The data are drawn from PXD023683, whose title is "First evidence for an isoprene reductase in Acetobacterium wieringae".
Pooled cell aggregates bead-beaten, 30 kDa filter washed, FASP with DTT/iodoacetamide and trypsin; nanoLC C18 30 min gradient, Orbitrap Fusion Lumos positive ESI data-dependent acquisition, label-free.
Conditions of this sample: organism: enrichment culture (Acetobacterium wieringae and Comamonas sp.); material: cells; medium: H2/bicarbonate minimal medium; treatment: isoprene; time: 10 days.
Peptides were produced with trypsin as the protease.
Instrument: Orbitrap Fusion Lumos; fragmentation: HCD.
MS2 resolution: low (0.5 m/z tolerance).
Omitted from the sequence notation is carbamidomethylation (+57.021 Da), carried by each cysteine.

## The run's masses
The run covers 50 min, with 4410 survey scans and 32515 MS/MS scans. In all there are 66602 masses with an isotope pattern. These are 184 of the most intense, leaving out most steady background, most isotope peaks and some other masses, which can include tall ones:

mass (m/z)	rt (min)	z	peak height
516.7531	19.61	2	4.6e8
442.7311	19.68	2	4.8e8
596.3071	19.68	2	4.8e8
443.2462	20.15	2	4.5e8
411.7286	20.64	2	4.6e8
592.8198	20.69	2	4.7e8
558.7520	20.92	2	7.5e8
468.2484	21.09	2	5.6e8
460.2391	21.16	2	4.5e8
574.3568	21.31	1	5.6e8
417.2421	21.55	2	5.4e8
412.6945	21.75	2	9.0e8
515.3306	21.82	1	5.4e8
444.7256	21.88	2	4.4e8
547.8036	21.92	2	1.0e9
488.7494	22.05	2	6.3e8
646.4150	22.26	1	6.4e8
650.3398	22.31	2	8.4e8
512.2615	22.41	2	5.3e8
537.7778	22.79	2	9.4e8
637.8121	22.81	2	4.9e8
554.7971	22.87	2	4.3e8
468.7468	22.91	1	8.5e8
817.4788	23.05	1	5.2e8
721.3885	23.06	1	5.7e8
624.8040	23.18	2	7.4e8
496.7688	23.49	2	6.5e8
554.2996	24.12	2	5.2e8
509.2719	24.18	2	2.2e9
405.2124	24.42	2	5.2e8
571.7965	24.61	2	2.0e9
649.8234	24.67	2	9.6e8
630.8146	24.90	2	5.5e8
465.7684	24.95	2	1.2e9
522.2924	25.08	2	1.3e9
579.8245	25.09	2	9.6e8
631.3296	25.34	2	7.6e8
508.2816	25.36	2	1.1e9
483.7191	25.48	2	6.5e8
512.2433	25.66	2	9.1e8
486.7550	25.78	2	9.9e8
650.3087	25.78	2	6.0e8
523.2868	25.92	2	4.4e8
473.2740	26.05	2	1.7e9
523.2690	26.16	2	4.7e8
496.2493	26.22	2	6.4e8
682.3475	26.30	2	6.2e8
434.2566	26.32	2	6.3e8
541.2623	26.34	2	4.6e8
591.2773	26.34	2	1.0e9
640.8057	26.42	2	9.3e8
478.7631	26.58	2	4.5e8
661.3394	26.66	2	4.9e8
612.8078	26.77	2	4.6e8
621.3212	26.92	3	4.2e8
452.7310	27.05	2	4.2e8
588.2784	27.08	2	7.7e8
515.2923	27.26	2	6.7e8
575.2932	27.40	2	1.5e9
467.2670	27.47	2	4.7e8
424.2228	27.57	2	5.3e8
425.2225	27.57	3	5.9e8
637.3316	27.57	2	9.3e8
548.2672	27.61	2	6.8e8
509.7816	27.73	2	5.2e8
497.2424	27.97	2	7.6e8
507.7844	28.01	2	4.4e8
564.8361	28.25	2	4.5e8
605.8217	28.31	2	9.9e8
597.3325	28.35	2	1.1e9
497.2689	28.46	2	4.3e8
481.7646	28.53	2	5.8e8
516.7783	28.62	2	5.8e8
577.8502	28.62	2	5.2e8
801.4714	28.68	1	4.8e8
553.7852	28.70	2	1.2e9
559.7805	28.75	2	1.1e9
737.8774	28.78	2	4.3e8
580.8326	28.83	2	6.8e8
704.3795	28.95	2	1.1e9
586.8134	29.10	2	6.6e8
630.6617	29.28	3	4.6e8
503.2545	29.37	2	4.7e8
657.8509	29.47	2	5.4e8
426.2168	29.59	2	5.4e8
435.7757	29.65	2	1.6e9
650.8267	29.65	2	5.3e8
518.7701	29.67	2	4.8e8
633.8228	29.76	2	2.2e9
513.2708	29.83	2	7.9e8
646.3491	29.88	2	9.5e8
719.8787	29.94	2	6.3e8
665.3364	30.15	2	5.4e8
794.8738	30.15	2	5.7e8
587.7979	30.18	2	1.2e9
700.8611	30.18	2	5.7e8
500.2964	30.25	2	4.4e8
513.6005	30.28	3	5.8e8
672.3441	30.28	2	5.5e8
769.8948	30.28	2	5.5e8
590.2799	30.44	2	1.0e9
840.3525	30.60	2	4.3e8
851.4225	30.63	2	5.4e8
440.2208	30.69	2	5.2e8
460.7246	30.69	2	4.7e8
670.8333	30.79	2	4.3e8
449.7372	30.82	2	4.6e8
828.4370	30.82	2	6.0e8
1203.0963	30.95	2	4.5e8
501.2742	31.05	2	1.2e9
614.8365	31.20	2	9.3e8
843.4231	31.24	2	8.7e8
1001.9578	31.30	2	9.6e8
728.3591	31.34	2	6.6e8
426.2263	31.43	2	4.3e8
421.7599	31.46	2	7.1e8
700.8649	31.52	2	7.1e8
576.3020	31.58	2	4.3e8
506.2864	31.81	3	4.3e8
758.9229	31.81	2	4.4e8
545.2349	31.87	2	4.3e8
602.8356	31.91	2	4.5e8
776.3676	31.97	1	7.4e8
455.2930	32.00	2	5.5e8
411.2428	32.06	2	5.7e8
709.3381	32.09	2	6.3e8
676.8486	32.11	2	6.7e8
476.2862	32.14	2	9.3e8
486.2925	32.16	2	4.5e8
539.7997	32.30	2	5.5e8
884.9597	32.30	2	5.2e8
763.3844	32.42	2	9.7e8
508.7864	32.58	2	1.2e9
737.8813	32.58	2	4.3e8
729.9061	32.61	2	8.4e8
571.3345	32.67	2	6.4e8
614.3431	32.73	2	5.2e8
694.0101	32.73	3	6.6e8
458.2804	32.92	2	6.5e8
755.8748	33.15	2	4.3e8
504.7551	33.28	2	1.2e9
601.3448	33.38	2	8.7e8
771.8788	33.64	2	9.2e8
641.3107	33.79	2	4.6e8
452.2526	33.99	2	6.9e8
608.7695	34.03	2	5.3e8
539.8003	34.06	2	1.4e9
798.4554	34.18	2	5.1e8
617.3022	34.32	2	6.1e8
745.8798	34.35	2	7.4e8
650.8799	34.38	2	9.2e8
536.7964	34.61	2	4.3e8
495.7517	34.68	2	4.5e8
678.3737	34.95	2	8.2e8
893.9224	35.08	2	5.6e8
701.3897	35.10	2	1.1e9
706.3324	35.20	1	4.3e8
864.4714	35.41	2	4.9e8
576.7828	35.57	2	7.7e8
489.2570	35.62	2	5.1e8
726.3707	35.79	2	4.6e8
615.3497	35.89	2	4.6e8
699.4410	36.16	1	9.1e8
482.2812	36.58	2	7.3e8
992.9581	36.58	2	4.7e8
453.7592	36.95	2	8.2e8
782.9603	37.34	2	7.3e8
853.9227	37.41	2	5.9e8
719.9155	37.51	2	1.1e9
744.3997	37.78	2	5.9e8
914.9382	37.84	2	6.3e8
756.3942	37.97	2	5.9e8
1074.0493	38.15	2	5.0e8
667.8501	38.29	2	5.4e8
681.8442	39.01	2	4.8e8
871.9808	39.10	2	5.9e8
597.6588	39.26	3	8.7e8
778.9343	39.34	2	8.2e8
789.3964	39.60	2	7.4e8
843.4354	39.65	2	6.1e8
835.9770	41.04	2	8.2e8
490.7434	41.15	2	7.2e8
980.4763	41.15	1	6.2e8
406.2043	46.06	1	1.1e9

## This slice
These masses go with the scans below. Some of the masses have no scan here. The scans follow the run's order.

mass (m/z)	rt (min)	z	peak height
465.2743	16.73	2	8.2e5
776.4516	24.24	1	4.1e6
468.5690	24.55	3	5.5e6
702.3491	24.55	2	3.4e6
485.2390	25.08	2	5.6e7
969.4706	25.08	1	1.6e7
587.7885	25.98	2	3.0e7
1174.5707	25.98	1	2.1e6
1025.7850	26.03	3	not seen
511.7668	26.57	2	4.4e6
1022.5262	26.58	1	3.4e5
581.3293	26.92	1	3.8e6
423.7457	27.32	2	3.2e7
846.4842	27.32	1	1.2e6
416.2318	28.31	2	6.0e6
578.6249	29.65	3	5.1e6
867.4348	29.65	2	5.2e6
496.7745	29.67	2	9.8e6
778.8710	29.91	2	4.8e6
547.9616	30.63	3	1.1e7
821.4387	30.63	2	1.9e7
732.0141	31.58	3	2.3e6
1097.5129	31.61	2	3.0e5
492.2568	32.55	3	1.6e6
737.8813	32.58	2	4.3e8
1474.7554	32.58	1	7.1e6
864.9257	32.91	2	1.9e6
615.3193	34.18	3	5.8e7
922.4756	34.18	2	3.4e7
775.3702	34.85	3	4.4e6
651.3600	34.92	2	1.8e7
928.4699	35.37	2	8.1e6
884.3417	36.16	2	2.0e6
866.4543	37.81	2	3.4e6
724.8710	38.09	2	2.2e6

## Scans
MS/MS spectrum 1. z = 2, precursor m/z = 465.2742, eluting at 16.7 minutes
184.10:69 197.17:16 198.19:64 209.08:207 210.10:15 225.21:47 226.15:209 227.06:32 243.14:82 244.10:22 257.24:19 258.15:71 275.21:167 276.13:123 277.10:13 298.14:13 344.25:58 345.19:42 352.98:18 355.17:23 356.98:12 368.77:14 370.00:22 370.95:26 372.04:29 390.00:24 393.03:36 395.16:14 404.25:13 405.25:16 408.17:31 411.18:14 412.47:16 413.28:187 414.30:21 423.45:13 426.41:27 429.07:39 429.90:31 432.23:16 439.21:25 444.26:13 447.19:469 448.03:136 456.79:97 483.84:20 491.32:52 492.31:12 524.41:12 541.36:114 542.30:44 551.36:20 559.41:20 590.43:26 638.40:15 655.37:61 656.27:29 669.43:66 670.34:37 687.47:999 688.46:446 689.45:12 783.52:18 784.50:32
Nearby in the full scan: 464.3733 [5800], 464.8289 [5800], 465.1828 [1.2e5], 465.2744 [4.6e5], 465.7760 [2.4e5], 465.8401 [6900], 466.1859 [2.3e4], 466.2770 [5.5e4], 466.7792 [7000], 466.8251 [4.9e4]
Possible peptides:
1. NKPVTDKK, near certain
Ion assignments: 687.47 [y(6)]; 688.46 [y(6) 13C]; 226.15 [b(2)-NH3]; 275.21 [y(2)]; 243.14 [b(2)]; 258.15 [y(2)-NH3]; 669.43 [y(6)-H2O]; 655.37 [b(6)]; 344.25 [y(6) 2+]; 491.32 [y(4)]; 225.21 [b(2)-H2O]; 656.27 [b(6) 13C]; 590.43 [y(5)]; 439.21 [b(4)]; 492.31 [y(4) 13C]

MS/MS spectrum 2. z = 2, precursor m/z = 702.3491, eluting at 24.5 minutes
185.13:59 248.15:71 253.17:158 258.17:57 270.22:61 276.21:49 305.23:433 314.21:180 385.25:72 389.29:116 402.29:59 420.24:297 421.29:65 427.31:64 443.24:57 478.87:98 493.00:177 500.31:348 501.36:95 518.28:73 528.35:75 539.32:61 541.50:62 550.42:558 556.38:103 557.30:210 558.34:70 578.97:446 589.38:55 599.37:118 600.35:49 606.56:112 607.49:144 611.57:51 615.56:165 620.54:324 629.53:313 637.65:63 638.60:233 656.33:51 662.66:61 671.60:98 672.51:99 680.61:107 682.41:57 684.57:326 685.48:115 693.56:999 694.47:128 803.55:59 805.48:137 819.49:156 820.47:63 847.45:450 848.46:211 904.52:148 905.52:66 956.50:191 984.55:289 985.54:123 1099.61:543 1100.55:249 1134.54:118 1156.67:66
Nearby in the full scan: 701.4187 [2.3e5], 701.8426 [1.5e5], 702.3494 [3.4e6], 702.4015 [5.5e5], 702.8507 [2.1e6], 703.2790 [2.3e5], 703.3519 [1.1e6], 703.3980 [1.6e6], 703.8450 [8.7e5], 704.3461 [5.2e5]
Possible peptides:
1. LRDDVTFHDGTK, near certain
Ion assignments: 693.56 [precursor-H2O 2+]; 550.42 [b(9) 2+]; 1099.61 [b(9)]; 847.45 [b(7)]; 578.97 [b(10) 2+]; 305.23 [y(3)]; 500.31 [b(4)]; 629.53 [b(11) 2+]; 420.24 [y(4)]; 984.55 [b(8)]; 1100.55 [b(9) 13C]; 848.46 [b(7) 13C]; 557.30 [y(5)]; 956.50 [a(8)]; 493.00 [b(8) 2+]; 253.17 [b(2)-NH3]; 819.49 [a(7)]; 904.52 [y(8)]; 805.48 [y(7)]; 985.54 [b(8) 13C]; 599.37 [b(5)]; 1134.54 [y(10)]; 501.36 [b(4) 13C]; 385.25 [b(3)]; 248.15 [y(2)]; 558.34 [y(5) 13C]; 1156.67 [b(10)]; 905.52 [y(8) 13C]; 421.29 [y(4) 13C]; 270.22 [b(2)]; 539.32 [y(5)-H2O]; 402.29 [y(4)-H2O]; 682.41 [b(6)-H2O]; 600.35 [b(5) 13C]

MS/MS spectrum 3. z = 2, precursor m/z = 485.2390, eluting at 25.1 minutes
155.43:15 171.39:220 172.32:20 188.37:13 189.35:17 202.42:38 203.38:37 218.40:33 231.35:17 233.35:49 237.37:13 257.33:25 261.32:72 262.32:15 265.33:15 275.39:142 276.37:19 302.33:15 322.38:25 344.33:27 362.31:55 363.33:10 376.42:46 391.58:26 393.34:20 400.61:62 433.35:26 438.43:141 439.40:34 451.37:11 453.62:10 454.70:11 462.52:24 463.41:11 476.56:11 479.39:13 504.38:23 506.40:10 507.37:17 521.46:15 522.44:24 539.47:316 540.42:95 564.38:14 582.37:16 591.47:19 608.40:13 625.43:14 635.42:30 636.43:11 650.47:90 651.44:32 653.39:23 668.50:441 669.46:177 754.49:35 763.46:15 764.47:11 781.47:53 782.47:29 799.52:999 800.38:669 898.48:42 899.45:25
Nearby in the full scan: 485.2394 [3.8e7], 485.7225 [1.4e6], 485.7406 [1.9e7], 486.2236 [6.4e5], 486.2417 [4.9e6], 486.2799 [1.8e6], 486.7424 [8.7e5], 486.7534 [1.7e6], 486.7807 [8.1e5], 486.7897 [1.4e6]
Possible peptides:
1. AVMETYGAK, near certain
Ion assignments: 799.52 [y(7)]; 800.38 [y(7) 13C]; 668.50 [y(6)]; 539.47 [y(5)]; 171.39 [b(2)]; 669.46 [y(6) 13C]; 275.39 [y(3)]; 438.43 [y(4)]; 540.42 [y(5) 13C]; 650.47 [y(6)-H2O]; 781.47 [y(7)-H2O]; 439.40 [y(4) 13C]; 218.40 [y(2)]; 257.33 [y(3)-H2O]; 522.44 [y(5)-NH3]; 504.38 [a(5)]

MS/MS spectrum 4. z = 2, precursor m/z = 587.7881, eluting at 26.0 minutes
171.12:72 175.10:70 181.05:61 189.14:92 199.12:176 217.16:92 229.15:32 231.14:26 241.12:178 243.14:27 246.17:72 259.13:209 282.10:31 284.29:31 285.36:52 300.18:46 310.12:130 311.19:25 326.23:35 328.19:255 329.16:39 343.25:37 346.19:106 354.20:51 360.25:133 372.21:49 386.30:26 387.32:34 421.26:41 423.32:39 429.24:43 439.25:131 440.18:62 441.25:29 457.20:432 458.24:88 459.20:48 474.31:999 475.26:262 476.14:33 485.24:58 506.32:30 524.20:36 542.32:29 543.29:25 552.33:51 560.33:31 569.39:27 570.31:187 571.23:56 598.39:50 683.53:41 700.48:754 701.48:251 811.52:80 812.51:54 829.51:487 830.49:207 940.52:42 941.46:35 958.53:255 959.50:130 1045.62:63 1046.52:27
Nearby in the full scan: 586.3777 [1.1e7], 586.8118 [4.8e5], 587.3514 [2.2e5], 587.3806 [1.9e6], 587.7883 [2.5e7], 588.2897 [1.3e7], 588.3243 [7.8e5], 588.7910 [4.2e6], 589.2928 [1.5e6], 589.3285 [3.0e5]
Possible peptides:
1. ESEELINNAR, near certain
Ion assignments: 474.31 [y(4)]; 700.48 [y(6)]; 829.51 [y(7)]; 457.20 [b(4)-H2O]; 475.26 [b(4)]; 958.53 [y(8)]; 328.19 [b(3)-H2O]; 830.49 [y(7) 13C]; 570.31 [b(5)-H2O or y(5)-NH3]; 199.12 [b(2)-H2O]; 360.25 [y(3)]; 959.50 [y(8) 13C]; 346.19 [b(3)]; 189.14 [a(2)]; 217.16 [b(2)]; 458.24 [b(4)-H2O 13C]; 811.52 [y(7)-H2O]; 246.17 [y(2)]; 175.10 [y(1)]; 1045.62 [y(9)]; 940.52 [y(8)-H2O]; 343.25 [y(3)-NH3]; 476.14 [b(4) 13C]; 229.15 [y(2)-NH3]; 560.33 [a(5)]; 569.39 [y(5)-H2O]; 1046.52 [y(9) 13C]

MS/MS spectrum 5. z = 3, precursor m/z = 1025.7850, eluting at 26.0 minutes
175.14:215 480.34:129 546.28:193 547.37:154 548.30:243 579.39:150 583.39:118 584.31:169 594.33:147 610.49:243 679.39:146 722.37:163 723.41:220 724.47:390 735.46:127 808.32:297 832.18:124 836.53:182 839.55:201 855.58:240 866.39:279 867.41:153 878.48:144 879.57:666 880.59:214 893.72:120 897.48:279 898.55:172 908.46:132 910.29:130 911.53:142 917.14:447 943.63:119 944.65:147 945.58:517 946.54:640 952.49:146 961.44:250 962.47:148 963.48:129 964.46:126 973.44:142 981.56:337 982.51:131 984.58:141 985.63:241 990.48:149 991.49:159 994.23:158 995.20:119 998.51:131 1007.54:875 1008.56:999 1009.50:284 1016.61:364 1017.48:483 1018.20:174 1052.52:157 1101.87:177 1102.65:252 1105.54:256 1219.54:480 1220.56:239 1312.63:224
Possible peptides:
1. SAPTSTGGTIPGSEPGNGNSSPGGGDTQTDTDR, very likely
Ion assignments: 1008.56 [y(9)]; 1219.54 [y(12)]; 917.14 [y(19) 2+]; 981.56 [y(20) 2+]; 1105.54 [y(11)-NH3]; 610.49 [y(12) 2+]; 1220.56 [y(12) 13C]; 1312.63 [a(15)]; 175.14 [y(1)]; 836.53 [y(7)]; 1101.87 [y(23) 2+]; 584.31 [b(7)-H2O]; 991.49 [y(9)-NH3]; 990.48 [y(9)-H2O]; 952.49 [b(11)-H2O]; 735.46 [y(6)]

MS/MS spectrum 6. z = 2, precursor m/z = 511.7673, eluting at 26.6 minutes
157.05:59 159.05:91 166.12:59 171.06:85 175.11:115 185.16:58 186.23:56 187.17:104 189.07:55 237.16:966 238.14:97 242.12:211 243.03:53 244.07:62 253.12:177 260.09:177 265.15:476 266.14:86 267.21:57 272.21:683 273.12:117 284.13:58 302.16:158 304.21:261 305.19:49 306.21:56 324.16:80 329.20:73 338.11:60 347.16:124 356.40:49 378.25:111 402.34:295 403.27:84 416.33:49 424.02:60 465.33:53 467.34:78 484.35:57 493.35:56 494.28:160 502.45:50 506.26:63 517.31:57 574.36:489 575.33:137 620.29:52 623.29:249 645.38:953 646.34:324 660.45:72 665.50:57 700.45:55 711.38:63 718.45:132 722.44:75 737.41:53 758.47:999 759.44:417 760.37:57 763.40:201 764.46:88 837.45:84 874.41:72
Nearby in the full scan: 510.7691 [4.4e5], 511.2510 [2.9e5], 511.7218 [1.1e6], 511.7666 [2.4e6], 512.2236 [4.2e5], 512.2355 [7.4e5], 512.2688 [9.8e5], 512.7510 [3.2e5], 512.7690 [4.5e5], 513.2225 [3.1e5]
Possible peptides:
1. TYLAGDGAVR, near certain
Ion assignments: 758.47 [y(8)]; 237.16 [a(2)]; 645.38 [y(7)]; 574.36 [y(6)]; 265.15 [b(2)]; 759.44 [y(8) 13C]; 646.34 [y(7) 13C]; 402.34 [y(4)]; 575.33 [y(6) 13C]; 175.11 [y(1)]; 378.25 [b(3)]; 403.27 [y(4) 13C]; 506.26 [b(5)]; 517.31 [y(5)]

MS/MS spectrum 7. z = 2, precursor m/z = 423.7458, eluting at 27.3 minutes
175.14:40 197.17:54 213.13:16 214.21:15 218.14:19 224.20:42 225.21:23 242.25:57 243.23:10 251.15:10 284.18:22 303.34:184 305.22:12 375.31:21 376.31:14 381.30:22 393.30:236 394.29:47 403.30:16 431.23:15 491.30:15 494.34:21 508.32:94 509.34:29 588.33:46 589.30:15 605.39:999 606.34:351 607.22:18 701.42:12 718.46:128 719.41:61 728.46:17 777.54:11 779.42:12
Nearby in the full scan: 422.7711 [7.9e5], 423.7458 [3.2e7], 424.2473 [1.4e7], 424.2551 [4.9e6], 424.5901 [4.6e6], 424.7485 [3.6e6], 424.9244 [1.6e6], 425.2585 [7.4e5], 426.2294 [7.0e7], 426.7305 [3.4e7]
Possible peptides:
1. KLPDAFR, very likely
Ion assignments: 605.39 [y(5)]; 606.34 [y(5) 13C]; 393.30 [y(3)]; 303.34 [y(5) 2+]; 718.46 [y(6)]; 508.32 [y(4)]; 719.41 [y(6) 13C]; 242.25 [b(2)]; 394.29 [y(3) 13C]; 588.33 [y(5)-NH3]; 224.20 [b(2)-H2O]; 175.14 [y(1)]; 509.34 [y(4) 13C]; 375.31 [y(3)-H2O]; 589.30 [y(5)-NH3 13C]

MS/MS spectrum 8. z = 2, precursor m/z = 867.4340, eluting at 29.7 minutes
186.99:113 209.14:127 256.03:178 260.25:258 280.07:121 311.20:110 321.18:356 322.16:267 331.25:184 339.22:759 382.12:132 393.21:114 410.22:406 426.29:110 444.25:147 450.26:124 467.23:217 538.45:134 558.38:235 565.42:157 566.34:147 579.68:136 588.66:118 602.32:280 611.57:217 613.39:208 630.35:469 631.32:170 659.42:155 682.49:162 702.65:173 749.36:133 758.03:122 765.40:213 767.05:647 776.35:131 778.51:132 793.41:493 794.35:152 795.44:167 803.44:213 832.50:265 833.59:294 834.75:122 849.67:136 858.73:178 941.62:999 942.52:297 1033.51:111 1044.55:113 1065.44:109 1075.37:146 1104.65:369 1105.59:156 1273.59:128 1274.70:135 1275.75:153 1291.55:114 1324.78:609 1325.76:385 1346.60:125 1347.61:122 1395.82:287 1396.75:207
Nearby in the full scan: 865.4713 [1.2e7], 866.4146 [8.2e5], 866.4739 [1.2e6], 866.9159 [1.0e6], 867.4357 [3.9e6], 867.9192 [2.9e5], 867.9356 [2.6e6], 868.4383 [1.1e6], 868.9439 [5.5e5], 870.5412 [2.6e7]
Possible peptides:
1. SNHAGYYPNATNIALK, near certain
Ion assignments: 941.62 [y(9)]; 339.22 [b(3)]; 767.05 [y(14) 2+]; 1324.78 [y(12)]; 793.41 [b(7)]; 630.35 [b(6)]; 410.22 [b(4)]; 1325.76 [y(12) 13C]; 1104.65 [y(10)]; 321.18 [b(3)-H2O]; 942.52 [y(9) 13C]; 1395.82 [y(13)]; 602.32 [a(6)]; 260.25 [y(2)]; 558.38 [y(5)]; 467.23 [b(5)]; 765.40 [a(7)]; 613.39 [b(6)-NH3]; 1396.75 [y(13) 13C]; 331.25 [y(3)]; 858.73 [precursor-H2O 2+]; 631.32 [b(6) 13C]; 1105.59 [y(10) 13C]; 659.42 [y(6)]; 794.35 [b(7) 13C]; 444.25 [y(4)]; 1075.37 [b(10)]; 538.45 [b(10) 2+]; 776.35 [b(7)-NH3]; 1273.59 [b(12)-NH3]; 450.26 [b(5)-NH3]; 393.21 [b(4)-NH3]; 311.20 [a(3)]; 426.29 [y(4)-H2O]

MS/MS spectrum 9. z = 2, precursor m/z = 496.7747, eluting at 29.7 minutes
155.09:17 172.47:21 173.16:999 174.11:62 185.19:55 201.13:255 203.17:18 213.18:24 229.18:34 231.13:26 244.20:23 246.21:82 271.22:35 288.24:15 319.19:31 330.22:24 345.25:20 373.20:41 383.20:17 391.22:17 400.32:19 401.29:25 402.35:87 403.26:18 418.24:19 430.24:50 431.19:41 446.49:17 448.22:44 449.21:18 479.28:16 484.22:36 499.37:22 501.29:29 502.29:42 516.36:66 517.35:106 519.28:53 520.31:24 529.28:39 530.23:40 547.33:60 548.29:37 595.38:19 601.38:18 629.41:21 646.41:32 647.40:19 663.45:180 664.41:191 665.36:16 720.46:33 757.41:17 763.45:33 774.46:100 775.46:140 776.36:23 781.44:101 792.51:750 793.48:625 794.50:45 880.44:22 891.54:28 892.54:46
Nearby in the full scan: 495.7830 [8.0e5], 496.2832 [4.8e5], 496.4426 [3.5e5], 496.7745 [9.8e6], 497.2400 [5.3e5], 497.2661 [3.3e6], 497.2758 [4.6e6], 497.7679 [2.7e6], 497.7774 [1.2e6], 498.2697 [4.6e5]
Possible peptides:
1. TVEFNGVVK, near certain
Ion assignments: 173.16 [a(2)]; 792.51 [y(7)]; 201.13 [b(2)]; 663.45 [y(6)]; 775.46 [y(7)-NH3]; 774.46 [y(7)-H2O]; 402.35 [y(4)]; 246.21 [y(2)]; 516.36 [y(5)]; 229.18 [y(2)-NH3]; 646.41 [y(6)-NH3]; 891.54 [y(8)]; 330.22 [b(3)]; 776.36 [y(7)-NH3 13C]; 499.37 [y(5)-NH3]; 345.25 [y(3)]; 403.26 [y(4) 13C]

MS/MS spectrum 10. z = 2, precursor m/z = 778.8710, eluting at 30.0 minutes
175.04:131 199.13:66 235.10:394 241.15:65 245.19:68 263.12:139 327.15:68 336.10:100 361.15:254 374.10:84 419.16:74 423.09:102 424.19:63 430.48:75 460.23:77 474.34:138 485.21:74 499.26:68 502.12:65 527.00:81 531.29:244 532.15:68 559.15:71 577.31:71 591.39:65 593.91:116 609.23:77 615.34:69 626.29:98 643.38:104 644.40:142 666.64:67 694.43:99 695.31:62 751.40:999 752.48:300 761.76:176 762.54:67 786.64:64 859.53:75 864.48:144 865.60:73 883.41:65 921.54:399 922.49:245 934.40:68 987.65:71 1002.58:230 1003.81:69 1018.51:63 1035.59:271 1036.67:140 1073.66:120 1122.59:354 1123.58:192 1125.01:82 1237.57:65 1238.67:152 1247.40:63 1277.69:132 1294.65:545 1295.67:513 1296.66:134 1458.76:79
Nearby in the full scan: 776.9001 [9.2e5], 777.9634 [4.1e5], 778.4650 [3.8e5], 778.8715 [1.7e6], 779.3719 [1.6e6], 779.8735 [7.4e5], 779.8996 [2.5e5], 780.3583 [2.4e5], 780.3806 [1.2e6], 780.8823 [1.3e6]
Possible peptides:
1. VYGDSNGIGYAVGER, near certain
Ion assignments: 751.40 [y(7)]; 1294.65 [y(13)]; 1295.67 [y(13) 13C]; 921.54 [y(9)]; 235.10 [a(2)]; 1122.59 [y(11)]; 752.48 [y(7) 13C]; 1035.59 [y(10)]; 361.15 [y(3)]; 922.49 [y(9) 13C]; 531.29 [y(5)]; 1123.58 [y(11) 13C]; 864.48 [y(8)]; 1036.67 [y(10) 13C]; 263.12 [b(2)]; 1277.69 [y(13)-NH3]; 175.04 [y(1)]; 694.43 [y(6)]; 460.23 [y(4)]; 865.60 [y(8) 13C]; 532.15 [y(5) 13C]; 245.19 [b(2)-H2O]; 1237.57 [y(12)]; 1018.51 [y(10)-NH3]

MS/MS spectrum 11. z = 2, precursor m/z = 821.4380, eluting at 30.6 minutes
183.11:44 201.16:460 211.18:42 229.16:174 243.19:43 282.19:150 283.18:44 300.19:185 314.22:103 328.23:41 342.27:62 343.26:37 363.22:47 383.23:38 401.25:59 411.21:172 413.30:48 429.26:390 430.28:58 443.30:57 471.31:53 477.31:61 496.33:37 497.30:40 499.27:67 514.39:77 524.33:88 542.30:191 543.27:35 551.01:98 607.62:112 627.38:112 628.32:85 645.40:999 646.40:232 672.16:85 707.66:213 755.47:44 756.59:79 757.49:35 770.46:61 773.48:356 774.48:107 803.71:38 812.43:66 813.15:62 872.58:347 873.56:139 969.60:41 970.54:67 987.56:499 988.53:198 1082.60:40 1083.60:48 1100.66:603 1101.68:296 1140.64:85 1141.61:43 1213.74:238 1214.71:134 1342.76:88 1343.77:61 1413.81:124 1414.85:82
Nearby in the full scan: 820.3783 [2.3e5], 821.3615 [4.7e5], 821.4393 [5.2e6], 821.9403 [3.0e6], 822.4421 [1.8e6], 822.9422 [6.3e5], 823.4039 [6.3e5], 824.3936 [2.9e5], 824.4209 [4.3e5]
Possible peptides:
1. GELELLEAVNQALDK, very likely
Ion assignments: 1100.66 [y(10)]; 987.56 [y(9)]; 429.26 [b(4)]; 1101.68 [y(10) 13C]; 1213.74 [y(11)]; 988.53 [y(9) 13C]; 542.30 [b(5)]; 300.19 [b(3)]; 411.21 [b(4)-H2O]; 282.19 [b(3)-H2O]; 1214.71 [y(11) 13C]; 627.38 [a(6)]; 607.62 [y(11) 2+]; 551.01 [y(10) 2+]; 1342.76 [y(12)]; 524.33 [b(5)-H2O]; 672.16 [y(12) 2+]; 514.39 [a(5)]; 970.54 [y(9)-NH3]; 812.43 [precursor-H2O 2+]; 770.46 [y(7)-NH3]; 1343.77 [y(12) 13C]; 401.25 [a(4)]; 430.28 [b(4) 13C]; 1083.60 [y(10)-NH3]; 969.60 [y(9)-H2O]; 1082.60 [y(10)-H2O]; 543.27 [b(5) 13C]

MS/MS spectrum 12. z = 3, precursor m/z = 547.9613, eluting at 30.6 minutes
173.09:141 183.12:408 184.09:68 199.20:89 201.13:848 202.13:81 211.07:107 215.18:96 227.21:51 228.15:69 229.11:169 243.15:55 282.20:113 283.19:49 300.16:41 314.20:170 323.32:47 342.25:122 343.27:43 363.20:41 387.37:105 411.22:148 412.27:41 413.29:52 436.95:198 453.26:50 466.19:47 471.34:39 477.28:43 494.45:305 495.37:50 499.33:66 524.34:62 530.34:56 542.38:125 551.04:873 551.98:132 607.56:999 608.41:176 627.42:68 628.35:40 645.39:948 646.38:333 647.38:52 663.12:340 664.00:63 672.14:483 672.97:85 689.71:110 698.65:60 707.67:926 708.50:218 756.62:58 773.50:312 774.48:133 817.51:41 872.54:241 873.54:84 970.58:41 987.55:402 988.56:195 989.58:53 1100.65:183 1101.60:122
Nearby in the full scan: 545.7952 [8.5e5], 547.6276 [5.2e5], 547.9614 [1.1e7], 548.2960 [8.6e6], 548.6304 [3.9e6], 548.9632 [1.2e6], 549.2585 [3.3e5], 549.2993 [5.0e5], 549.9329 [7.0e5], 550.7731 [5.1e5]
Possible peptides:
1. GELELLEAVNQALDK, long shot
Ion assignments: 607.56 [y(11) 2+]; 551.04 [y(10) 2+]; 672.14 [y(12) 2+]; 987.55 [y(9)]; 494.45 [y(9) 2+]; 988.56 [y(9) 13C]; 1100.65 [y(10)]; 411.22 [b(4)-H2O]; 1101.60 [y(10) 13C]; 282.20 [b(3)-H2O]; 627.42 [a(6)]; 524.34 [b(5)-H2O]; 300.16 [b(3)]; 412.27 [b(4)-H2O 13C]

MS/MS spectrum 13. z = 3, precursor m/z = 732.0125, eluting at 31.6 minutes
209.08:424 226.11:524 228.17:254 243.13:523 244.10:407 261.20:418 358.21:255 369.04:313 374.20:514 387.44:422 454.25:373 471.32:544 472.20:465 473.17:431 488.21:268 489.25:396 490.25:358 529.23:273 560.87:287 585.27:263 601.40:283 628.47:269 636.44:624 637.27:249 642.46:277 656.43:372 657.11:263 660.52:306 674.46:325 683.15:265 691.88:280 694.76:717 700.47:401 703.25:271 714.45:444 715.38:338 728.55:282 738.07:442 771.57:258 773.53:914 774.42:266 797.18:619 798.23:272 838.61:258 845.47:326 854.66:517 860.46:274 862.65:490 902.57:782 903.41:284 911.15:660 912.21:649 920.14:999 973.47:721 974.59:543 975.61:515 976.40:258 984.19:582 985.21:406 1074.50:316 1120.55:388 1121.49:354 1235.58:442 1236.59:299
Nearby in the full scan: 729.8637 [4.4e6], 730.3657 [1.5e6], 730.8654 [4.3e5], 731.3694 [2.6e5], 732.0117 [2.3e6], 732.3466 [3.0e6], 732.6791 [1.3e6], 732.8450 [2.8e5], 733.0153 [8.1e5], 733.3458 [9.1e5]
Possible peptides:
1. INKDMTQQDFAEHFDLNK, near certain
Ion assignments: 920.14 [y(15) 2+]; 773.53 [y(6)]; 902.57 [y(7)]; 973.47 [y(8)]; 694.76 [y(17) 3+]; 911.15 [b(15) 2+]; 636.44 [y(5)]; 797.18 [y(13) 2+]; 984.19 [y(16) 2+]; 471.32 [b(4)]; 974.59 [y(8) 13C]; 243.13 [y(2)-H2O]; 374.20 [y(3)]; 862.65 [y(14) 2+]; 1235.58 [y(10)]; 387.44 [y(6) 2+]; 261.20 [y(2)]; 489.25 [y(4)]; 1120.55 [y(9)]; 1074.50 [b(9)]; 1236.59 [y(10) 13C]; 560.87 [y(9) 2+]; 903.41 [y(7) 13C]; 529.23 [b(9)-H2O 2+ or b(9)-NH3 2+]; 703.25 [b(6)]; 774.42 [y(6) 13C]; 585.27 [b(5)-NH3]; 228.17 [b(2)]; 637.27 [y(5) 13C]

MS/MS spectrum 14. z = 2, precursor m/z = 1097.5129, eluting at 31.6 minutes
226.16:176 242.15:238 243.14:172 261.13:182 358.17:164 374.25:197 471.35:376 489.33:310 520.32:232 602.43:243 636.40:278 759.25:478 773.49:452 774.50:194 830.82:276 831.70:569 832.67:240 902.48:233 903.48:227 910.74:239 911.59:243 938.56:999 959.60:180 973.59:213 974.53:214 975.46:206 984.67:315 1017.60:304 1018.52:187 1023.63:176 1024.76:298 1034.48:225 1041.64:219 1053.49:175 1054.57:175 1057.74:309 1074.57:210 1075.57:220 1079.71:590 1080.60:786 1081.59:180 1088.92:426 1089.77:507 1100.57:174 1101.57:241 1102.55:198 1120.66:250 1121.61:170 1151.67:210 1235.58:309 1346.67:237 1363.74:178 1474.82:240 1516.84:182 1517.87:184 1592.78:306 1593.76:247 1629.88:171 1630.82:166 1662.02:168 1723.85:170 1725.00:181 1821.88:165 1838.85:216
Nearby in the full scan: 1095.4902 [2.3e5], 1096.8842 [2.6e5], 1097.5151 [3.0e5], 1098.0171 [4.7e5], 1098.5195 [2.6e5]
Same neutral mass as scan 13, at another charge and at about the same time. Recurring here: scan 13's y(3), y(4), y(5), y(6), y(7), y(8), y(9) and y(10).
Possible peptides:
1. INKDMTQQDFAEHFDLNK, near certain
Ion assignments: 773.49 [y(6)]; 1088.92 [precursor-H2O 2+]; 471.35 [b(4)]; 489.33 [y(4)]; 1235.58 [y(10)]; 1592.78 [y(13)]; 1024.76 [b(17) 2+]; 636.40 [y(5)]; 1120.66 [y(9)]; 1593.76 [y(13) 13C]; 602.43 [b(5)]; 1474.82 [y(12)-NH3]; 1346.67 [y(11)-NH3]; 902.48 [y(7)]; 1838.85 [y(15)]; 973.59 [y(8)]; 1074.57 [b(9)]; 374.25 [y(3)]; 774.50 [y(6) 13C]; 261.13 [y(2)]; 1725.00 [y(14) 13C]; 959.60 [b(8)]; 1363.74 [y(11)]; 1723.85 [y(14)]; 1121.61 [y(9) 13C]; 1821.88 [y(15)-NH3]

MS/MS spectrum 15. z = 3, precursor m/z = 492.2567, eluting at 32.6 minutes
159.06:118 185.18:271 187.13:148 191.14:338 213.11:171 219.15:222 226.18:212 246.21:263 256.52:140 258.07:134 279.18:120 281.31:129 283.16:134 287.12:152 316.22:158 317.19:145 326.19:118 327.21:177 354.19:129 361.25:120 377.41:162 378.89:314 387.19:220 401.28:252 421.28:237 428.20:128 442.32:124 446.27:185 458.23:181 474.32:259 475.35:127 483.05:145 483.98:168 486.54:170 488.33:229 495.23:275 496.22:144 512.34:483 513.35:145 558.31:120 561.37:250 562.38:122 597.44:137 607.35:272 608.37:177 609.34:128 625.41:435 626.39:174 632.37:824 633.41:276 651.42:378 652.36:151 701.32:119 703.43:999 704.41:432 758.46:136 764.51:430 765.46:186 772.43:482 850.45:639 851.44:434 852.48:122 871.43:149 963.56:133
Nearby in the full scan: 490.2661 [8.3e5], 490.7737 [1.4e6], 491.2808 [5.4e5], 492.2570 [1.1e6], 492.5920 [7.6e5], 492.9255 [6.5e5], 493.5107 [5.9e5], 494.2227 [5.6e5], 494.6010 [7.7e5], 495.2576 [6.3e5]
Possible peptides:
1. TGAGPQIFAADEAVK, near certain
Ion assignments: 703.43 [y(7)]; 632.37 [y(6)]; 850.45 [y(8)]; 512.34 [b(6)]; 772.43 [b(8)]; 625.41 [b(7)]; 851.44 [y(8) 13C]; 704.41 [y(7) 13C]; 633.41 [y(6) 13C]; 495.23 [b(6)-NH3]; 607.35 [b(7)-H2O]; 246.21 [y(2)]; 561.37 [y(5)]; 446.27 [y(4)]; 626.39 [b(7) 13C]; 486.54 [precursor-H2O 3+]; 287.12 [b(4)]; 513.35 [b(6) 13C]; 963.56 [y(9)]; 281.31 [y(5) 2+]; 562.38 [y(5) 13C]; 159.06 [b(2)]

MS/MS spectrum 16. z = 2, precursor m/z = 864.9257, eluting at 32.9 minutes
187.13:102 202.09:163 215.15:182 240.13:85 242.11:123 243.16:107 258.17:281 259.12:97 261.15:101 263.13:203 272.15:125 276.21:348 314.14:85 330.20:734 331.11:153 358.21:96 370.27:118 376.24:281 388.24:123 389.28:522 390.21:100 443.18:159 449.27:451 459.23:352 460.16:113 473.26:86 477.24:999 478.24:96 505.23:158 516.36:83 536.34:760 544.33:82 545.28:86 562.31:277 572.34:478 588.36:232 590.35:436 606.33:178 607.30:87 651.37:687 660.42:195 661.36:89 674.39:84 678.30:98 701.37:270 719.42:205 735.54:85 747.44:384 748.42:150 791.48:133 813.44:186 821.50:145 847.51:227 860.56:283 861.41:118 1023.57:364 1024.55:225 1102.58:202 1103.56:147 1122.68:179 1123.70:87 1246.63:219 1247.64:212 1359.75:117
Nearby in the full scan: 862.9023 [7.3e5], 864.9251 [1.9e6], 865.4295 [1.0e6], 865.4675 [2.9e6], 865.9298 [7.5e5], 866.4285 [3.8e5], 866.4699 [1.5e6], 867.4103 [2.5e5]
Possible peptides:
1. SNEEFVYISGSQIQK, near certain
Ion assignments: 590.35 [b(5)-NH3]; 747.44 [y(7)]; 1023.57 [y(9)]; 860.56 [y(8)]; 258.17 [y(2)-NH3]; 1024.55 [y(9) 13C]; 660.42 [y(6)]; 1122.68 [y(10)]; 202.09 [b(2)]; 443.18 [b(4)-NH3]; 748.42 [y(7) 13C]; 821.50 [y(14) 2+]; 388.24 [y(3)]; 370.27 [y(3)-H2O]; 861.41 [y(8) 13C]; 678.30 [a(6)]; 661.36 [y(6) 13C]; 1123.70 [y(10) 13C]; 314.14 [b(3)-NH3]; 516.36 [y(4)]

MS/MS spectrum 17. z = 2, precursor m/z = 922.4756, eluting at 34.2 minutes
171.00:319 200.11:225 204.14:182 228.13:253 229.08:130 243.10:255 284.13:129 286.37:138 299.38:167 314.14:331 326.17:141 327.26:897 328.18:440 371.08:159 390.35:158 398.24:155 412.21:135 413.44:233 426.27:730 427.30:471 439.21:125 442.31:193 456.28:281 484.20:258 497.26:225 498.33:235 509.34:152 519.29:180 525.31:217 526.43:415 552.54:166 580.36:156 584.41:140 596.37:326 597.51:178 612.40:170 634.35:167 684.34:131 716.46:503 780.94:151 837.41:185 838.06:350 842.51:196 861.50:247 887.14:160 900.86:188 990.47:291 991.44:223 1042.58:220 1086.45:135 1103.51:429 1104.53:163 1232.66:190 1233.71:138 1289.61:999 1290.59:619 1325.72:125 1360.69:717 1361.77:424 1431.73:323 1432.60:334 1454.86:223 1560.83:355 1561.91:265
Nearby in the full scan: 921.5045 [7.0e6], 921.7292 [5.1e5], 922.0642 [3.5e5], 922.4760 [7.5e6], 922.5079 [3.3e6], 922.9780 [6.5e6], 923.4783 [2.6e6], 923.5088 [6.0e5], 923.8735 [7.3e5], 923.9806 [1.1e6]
Possible peptides:
1. AVIEAAGEIEKVDEWGK, near certain
Ion assignments: 1289.61 [y(11)]; 1360.69 [y(12)]; 1290.59 [y(11) 13C]; 716.46 [y(13) 2+]; 1103.51 [y(9)]; 1361.77 [y(12) 13C]; 1560.83 [y(14)]; 1432.60 [y(13) 13C]; 1431.73 [y(13)]; 171.00 [b(2)]; 990.47 [y(8)]; 456.28 [a(5)]; 1561.91 [y(14) 13C]; 484.20 [b(5)]; 861.50 [y(7)]; 1454.86 [b(14)]; 991.44 [y(8) 13C]; 1232.66 [y(10)]; 837.41 [y(15) 2+ or b(9)-NH3]; 204.14 [y(2)]; 519.29 [y(4)]; 612.40 [b(7)]; 634.35 [y(5)]; 552.54 [y(9) 2+]; 1104.53 [y(9) 13C]; 887.14 [y(16) 2+]; 780.94 [y(14) 2+]; 584.41 [a(7)]; 1233.71 [y(10) 13C]; 284.13 [b(3)]; 1325.72 [b(13)]

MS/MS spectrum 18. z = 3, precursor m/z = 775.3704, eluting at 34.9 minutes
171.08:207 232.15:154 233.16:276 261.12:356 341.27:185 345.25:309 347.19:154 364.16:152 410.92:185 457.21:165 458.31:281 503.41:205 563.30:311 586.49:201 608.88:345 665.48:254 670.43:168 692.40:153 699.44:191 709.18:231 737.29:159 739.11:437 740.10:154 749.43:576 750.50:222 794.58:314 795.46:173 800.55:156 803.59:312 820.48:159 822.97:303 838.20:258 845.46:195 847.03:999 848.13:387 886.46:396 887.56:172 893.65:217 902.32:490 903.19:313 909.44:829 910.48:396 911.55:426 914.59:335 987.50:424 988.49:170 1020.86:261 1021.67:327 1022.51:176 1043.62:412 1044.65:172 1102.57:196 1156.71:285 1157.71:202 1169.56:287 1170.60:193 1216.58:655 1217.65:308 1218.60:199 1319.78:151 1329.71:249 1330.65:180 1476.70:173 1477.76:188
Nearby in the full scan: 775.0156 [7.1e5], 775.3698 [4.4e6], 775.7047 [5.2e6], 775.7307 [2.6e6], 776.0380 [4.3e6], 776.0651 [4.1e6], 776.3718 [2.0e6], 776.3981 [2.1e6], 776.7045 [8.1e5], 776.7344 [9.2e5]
Possible peptides:
1. GLLGYQSEFINDTHGEGTMVR, near certain
Ion assignments: 847.03 [y(15) 2+]; 1216.58 [y(11)]; 749.43 [y(7)]; 739.11 [y(13) 2+]; 987.50 [y(9)]; 886.46 [y(8)]; 608.88 [y(11) 2+]; 803.59 [y(14) 2+]; 563.30 [y(5)]; 1217.65 [y(11) 13C]; 1020.86 [y(18) 2+]; 665.48 [y(12) 2+]; 1329.71 [y(12)]; 750.50 [y(7) 13C]; 171.08 [b(2)]; 1102.57 [y(10)]; 1477.76 [y(13) 13C]; 341.27 [b(4)]; 1330.65 [y(12) 13C]; 1476.70 [y(13)]; 887.56 [y(8) 13C]; 988.49 [y(9) 13C]; 820.48 [a(8)]; 692.40 [y(6)]

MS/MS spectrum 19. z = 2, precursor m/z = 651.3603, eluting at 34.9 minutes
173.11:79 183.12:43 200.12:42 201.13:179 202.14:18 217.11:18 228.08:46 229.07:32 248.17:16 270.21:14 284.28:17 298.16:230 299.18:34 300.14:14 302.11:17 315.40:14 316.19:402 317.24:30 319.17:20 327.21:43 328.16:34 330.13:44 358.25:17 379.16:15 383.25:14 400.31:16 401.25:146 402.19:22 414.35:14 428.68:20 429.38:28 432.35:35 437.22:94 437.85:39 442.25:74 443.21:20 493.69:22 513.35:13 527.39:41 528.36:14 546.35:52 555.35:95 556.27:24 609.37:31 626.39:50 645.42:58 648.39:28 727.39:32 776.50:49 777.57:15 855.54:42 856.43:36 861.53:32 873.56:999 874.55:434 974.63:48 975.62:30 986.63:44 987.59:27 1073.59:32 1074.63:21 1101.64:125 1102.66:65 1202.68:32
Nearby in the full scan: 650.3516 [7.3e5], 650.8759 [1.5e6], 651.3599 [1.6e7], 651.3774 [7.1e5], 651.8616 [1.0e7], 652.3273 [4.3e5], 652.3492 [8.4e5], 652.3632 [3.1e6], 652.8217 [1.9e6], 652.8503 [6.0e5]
Possible peptides:
1. VTDIPMVNIATK, near certain
Ion assignments: 873.56 [y(8)]; 874.55 [y(8) 13C]; 316.19 [b(3)]; 298.16 [b(3)-H2O]; 201.13 [b(2)]; 401.25 [a(4)]; 1101.64 [y(10)]; 437.22 [y(8) 2+]; 173.11 [a(2)]; 1102.66 [y(10) 13C]; 645.42 [y(6)]; 546.35 [y(5)]; 776.50 [y(7)]; 986.63 [y(9)]; 183.12 [b(2)-H2O]; 855.54 [y(8)-H2O]; 432.35 [y(4)]; 1202.68 [y(11)]; 429.38 [b(4)]; 987.59 [y(9) 13C]; 248.17 [y(2)]; 777.57 [y(7) 13C]

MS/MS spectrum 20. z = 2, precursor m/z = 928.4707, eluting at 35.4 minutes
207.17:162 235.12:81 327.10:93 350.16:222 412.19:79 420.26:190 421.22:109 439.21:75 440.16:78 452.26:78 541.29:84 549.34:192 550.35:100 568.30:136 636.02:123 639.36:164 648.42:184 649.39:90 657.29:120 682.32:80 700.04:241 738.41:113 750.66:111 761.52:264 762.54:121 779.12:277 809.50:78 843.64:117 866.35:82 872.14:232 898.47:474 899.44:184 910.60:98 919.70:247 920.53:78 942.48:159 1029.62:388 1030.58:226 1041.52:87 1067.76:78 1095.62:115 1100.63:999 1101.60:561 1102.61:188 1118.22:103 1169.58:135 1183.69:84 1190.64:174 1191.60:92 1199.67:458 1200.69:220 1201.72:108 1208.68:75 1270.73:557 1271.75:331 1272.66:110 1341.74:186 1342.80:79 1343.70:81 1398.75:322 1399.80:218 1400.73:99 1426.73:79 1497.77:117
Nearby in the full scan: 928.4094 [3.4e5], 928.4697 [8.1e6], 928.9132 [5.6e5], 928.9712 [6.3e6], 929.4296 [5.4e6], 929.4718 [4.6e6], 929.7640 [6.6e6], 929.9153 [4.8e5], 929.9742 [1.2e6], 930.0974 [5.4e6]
Possible peptides:
1. LGEGTGAAVAMHLVESSAR, near certain
Ion assignments: 1100.63 [y(10)]; 1101.60 [y(10) 13C]; 1270.73 [y(12)]; 898.47 [y(8)]; 1199.67 [y(11)]; 1029.62 [y(9)]; 1271.75 [y(12) 13C]; 1398.75 [y(14)]; 779.12 [y(16) 2+]; 761.52 [y(7)]; 919.70 [precursor-H2O 2+]; 700.04 [y(14) 2+]; 872.14 [y(18) 2+]; 1030.58 [y(9) 13C]; 1200.69 [y(11) 13C]; 1399.80 [y(14) 13C]; 549.34 [y(5)]; 420.26 [y(4)]; 1341.74 [y(13)]; 648.42 [y(6)]; 899.44 [y(8) 13C]; 1190.64 [b(13)-H2O]; 639.36 [b(8)-H2O]; 568.30 [b(7)-H2O]; 636.02 [y(12) 2+]; 762.54 [y(7) 13C]; 657.29 [b(8)]; 843.64 [y(17) 2+]; 1095.62 [b(12)]; 738.41 [b(9)-H2O]; 750.66 [y(15) 2+]; 1191.60 [b(13)-H2O 13C]; 649.39 [y(6) 13C]; 1342.80 [y(13) 13C]; 440.16 [b(5)-H2O]; 809.50 [b(10)-H2O]; 1208.68 [b(13)]

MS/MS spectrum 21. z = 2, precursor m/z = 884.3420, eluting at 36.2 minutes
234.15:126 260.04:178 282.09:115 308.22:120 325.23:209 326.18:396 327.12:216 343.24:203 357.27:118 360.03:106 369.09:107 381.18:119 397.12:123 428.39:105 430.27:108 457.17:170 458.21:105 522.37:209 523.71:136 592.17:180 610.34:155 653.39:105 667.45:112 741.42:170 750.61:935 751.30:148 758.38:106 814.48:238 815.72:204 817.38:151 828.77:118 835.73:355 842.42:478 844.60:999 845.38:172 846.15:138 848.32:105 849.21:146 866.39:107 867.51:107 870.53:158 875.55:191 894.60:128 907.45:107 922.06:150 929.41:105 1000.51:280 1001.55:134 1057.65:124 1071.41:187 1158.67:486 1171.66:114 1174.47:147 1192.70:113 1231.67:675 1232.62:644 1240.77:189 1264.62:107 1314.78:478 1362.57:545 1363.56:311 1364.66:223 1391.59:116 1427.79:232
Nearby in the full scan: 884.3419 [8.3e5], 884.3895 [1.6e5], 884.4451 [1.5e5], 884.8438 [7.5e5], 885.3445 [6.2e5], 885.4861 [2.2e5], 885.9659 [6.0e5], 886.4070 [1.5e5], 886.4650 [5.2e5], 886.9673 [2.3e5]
Possible peptides: no peptide assigned

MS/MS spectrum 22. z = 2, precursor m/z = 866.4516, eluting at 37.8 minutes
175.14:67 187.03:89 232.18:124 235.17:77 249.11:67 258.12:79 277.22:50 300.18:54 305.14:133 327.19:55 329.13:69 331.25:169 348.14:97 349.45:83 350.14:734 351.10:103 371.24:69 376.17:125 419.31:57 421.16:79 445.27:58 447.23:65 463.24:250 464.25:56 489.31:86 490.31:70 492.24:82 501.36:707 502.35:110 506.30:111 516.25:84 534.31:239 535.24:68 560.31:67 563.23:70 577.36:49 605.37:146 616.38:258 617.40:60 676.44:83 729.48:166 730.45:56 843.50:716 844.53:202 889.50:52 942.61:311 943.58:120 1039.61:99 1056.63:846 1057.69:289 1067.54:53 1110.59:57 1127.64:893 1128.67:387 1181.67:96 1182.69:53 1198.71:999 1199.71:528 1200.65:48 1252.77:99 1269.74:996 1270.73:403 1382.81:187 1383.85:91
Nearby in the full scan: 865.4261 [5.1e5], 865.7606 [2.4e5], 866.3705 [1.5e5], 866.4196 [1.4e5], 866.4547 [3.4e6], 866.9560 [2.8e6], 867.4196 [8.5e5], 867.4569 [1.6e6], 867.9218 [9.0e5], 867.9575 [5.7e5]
Possible peptides:
1. DAYLAAANVNIDGIVGR, near certain
Ion assignments: 1198.71 [y(12)]; 1269.74 [y(13)]; 1127.64 [y(11)]; 1056.63 [y(10)]; 350.14 [b(3)]; 843.50 [y(8)]; 501.36 [y(5)]; 1199.71 [y(12) 13C]; 1270.73 [y(13) 13C]; 1128.67 [y(11) 13C]; 942.61 [y(9)]; 1057.69 [y(10) 13C]; 616.38 [y(6)]; 463.24 [b(4)]; 534.31 [b(5)]; 844.53 [y(8) 13C]; 1382.81 [y(14)]; 331.25 [y(3)]; 729.48 [y(7)]; 605.37 [b(6)]; 232.18 [y(2)]; 943.58 [y(9) 13C]; 506.30 [a(5)]; 502.35 [y(5) 13C]; 351.10 [b(3) 13C]; 1039.61 [y(10)-NH3]; 1252.77 [y(13)-NH3]; 1181.67 [y(12)-NH3]; 1383.85 [y(14) 13C]; 187.03 [b(2)]; 516.25 [b(5)-H2O]; 676.44 [b(7)]; 535.24 [b(5) 13C]; 175.14 [y(1)]; 617.40 [y(6) 13C]; 445.27 [b(4)-H2O]; 1110.59 [y(11)-NH3]; 464.25 [b(4) 13C]; 730.45 [y(7) 13C]; 1182.69 [y(12)-NH3 13C]; 889.50 [b(9)]; 577.36 [a(6)]

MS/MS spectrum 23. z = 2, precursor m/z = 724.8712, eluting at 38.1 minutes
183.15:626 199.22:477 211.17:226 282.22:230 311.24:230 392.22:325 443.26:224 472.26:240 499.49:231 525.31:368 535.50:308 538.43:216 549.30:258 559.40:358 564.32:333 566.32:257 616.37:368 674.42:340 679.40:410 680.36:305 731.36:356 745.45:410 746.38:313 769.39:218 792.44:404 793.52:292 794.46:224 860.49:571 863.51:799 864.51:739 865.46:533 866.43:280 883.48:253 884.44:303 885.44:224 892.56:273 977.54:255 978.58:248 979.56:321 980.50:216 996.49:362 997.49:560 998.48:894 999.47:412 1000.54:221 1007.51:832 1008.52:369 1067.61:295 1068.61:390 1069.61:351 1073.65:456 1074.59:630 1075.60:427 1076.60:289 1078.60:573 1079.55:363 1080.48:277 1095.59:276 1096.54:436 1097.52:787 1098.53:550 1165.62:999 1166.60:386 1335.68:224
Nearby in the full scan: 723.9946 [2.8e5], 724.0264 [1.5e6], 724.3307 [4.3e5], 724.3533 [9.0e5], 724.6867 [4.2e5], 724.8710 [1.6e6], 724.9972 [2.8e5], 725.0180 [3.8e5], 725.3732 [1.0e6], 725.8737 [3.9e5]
Possible peptides:
1. IGISAFEDALQER, very likely
Ion assignments: 1165.62 [y(10)]; 1007.51 [y(8)]; 1078.60 [y(9)]; 860.49 [y(7)]; 1166.60 [y(10) 13C]; 1008.52 [y(8) 13C]; 616.37 [y(5)]; 1079.55 [y(9) 13C]; 731.36 [y(6)]; 1335.68 [y(12)]

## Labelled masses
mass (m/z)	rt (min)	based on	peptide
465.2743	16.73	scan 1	NKPVTDKK
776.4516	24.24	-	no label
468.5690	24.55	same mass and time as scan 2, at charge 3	LRDDVTFHDGTK
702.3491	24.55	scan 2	LRDDVTFHDGTK
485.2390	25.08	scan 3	AVMETYGAK
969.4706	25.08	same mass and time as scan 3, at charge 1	AVMETYGAK
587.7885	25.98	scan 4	ESEELINNAR
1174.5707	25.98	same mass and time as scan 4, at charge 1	ESEELINNAR
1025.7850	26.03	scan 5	SAPTSTGGTIPGSEPGNGNSSPGGGDTQTDTDR
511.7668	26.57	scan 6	TYLAGDGAVR
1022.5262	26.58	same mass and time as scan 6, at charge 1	TYLAGDGAVR
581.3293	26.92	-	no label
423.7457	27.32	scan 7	KLPDAFR
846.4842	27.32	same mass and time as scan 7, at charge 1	KLPDAFR
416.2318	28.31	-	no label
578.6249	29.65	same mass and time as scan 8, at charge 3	SNHAGYYPNATNIALK
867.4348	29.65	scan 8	SNHAGYYPNATNIALK
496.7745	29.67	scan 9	TVEFNGVVK
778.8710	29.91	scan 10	VYGDSNGIGYAVGER
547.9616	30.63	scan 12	GELELLEAVNQALDK (only a guess)
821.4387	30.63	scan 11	GELELLEAVNQALDK
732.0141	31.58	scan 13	INKDMTQQDFAEHFDLNK
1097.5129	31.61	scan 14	INKDMTQQDFAEHFDLNK
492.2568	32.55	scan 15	TGAGPQIFAADEAVK
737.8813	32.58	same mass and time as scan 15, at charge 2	TGAGPQIFAADEAVK
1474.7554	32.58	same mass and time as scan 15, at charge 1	TGAGPQIFAADEAVK
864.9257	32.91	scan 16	SNEEFVYISGSQIQK
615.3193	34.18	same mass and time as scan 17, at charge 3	AVIEAAGEIEKVDEWGK
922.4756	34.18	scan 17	AVIEAAGEIEKVDEWGK
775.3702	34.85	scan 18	GLLGYQSEFINDTHGEGTMVR
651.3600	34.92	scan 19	VTDIPMVNIATK
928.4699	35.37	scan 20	LGEGTGAAVAMHLVESSAR
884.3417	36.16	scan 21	no label
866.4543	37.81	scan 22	DAYLAAANVNIDGIVGR
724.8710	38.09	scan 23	IGISAFEDALQER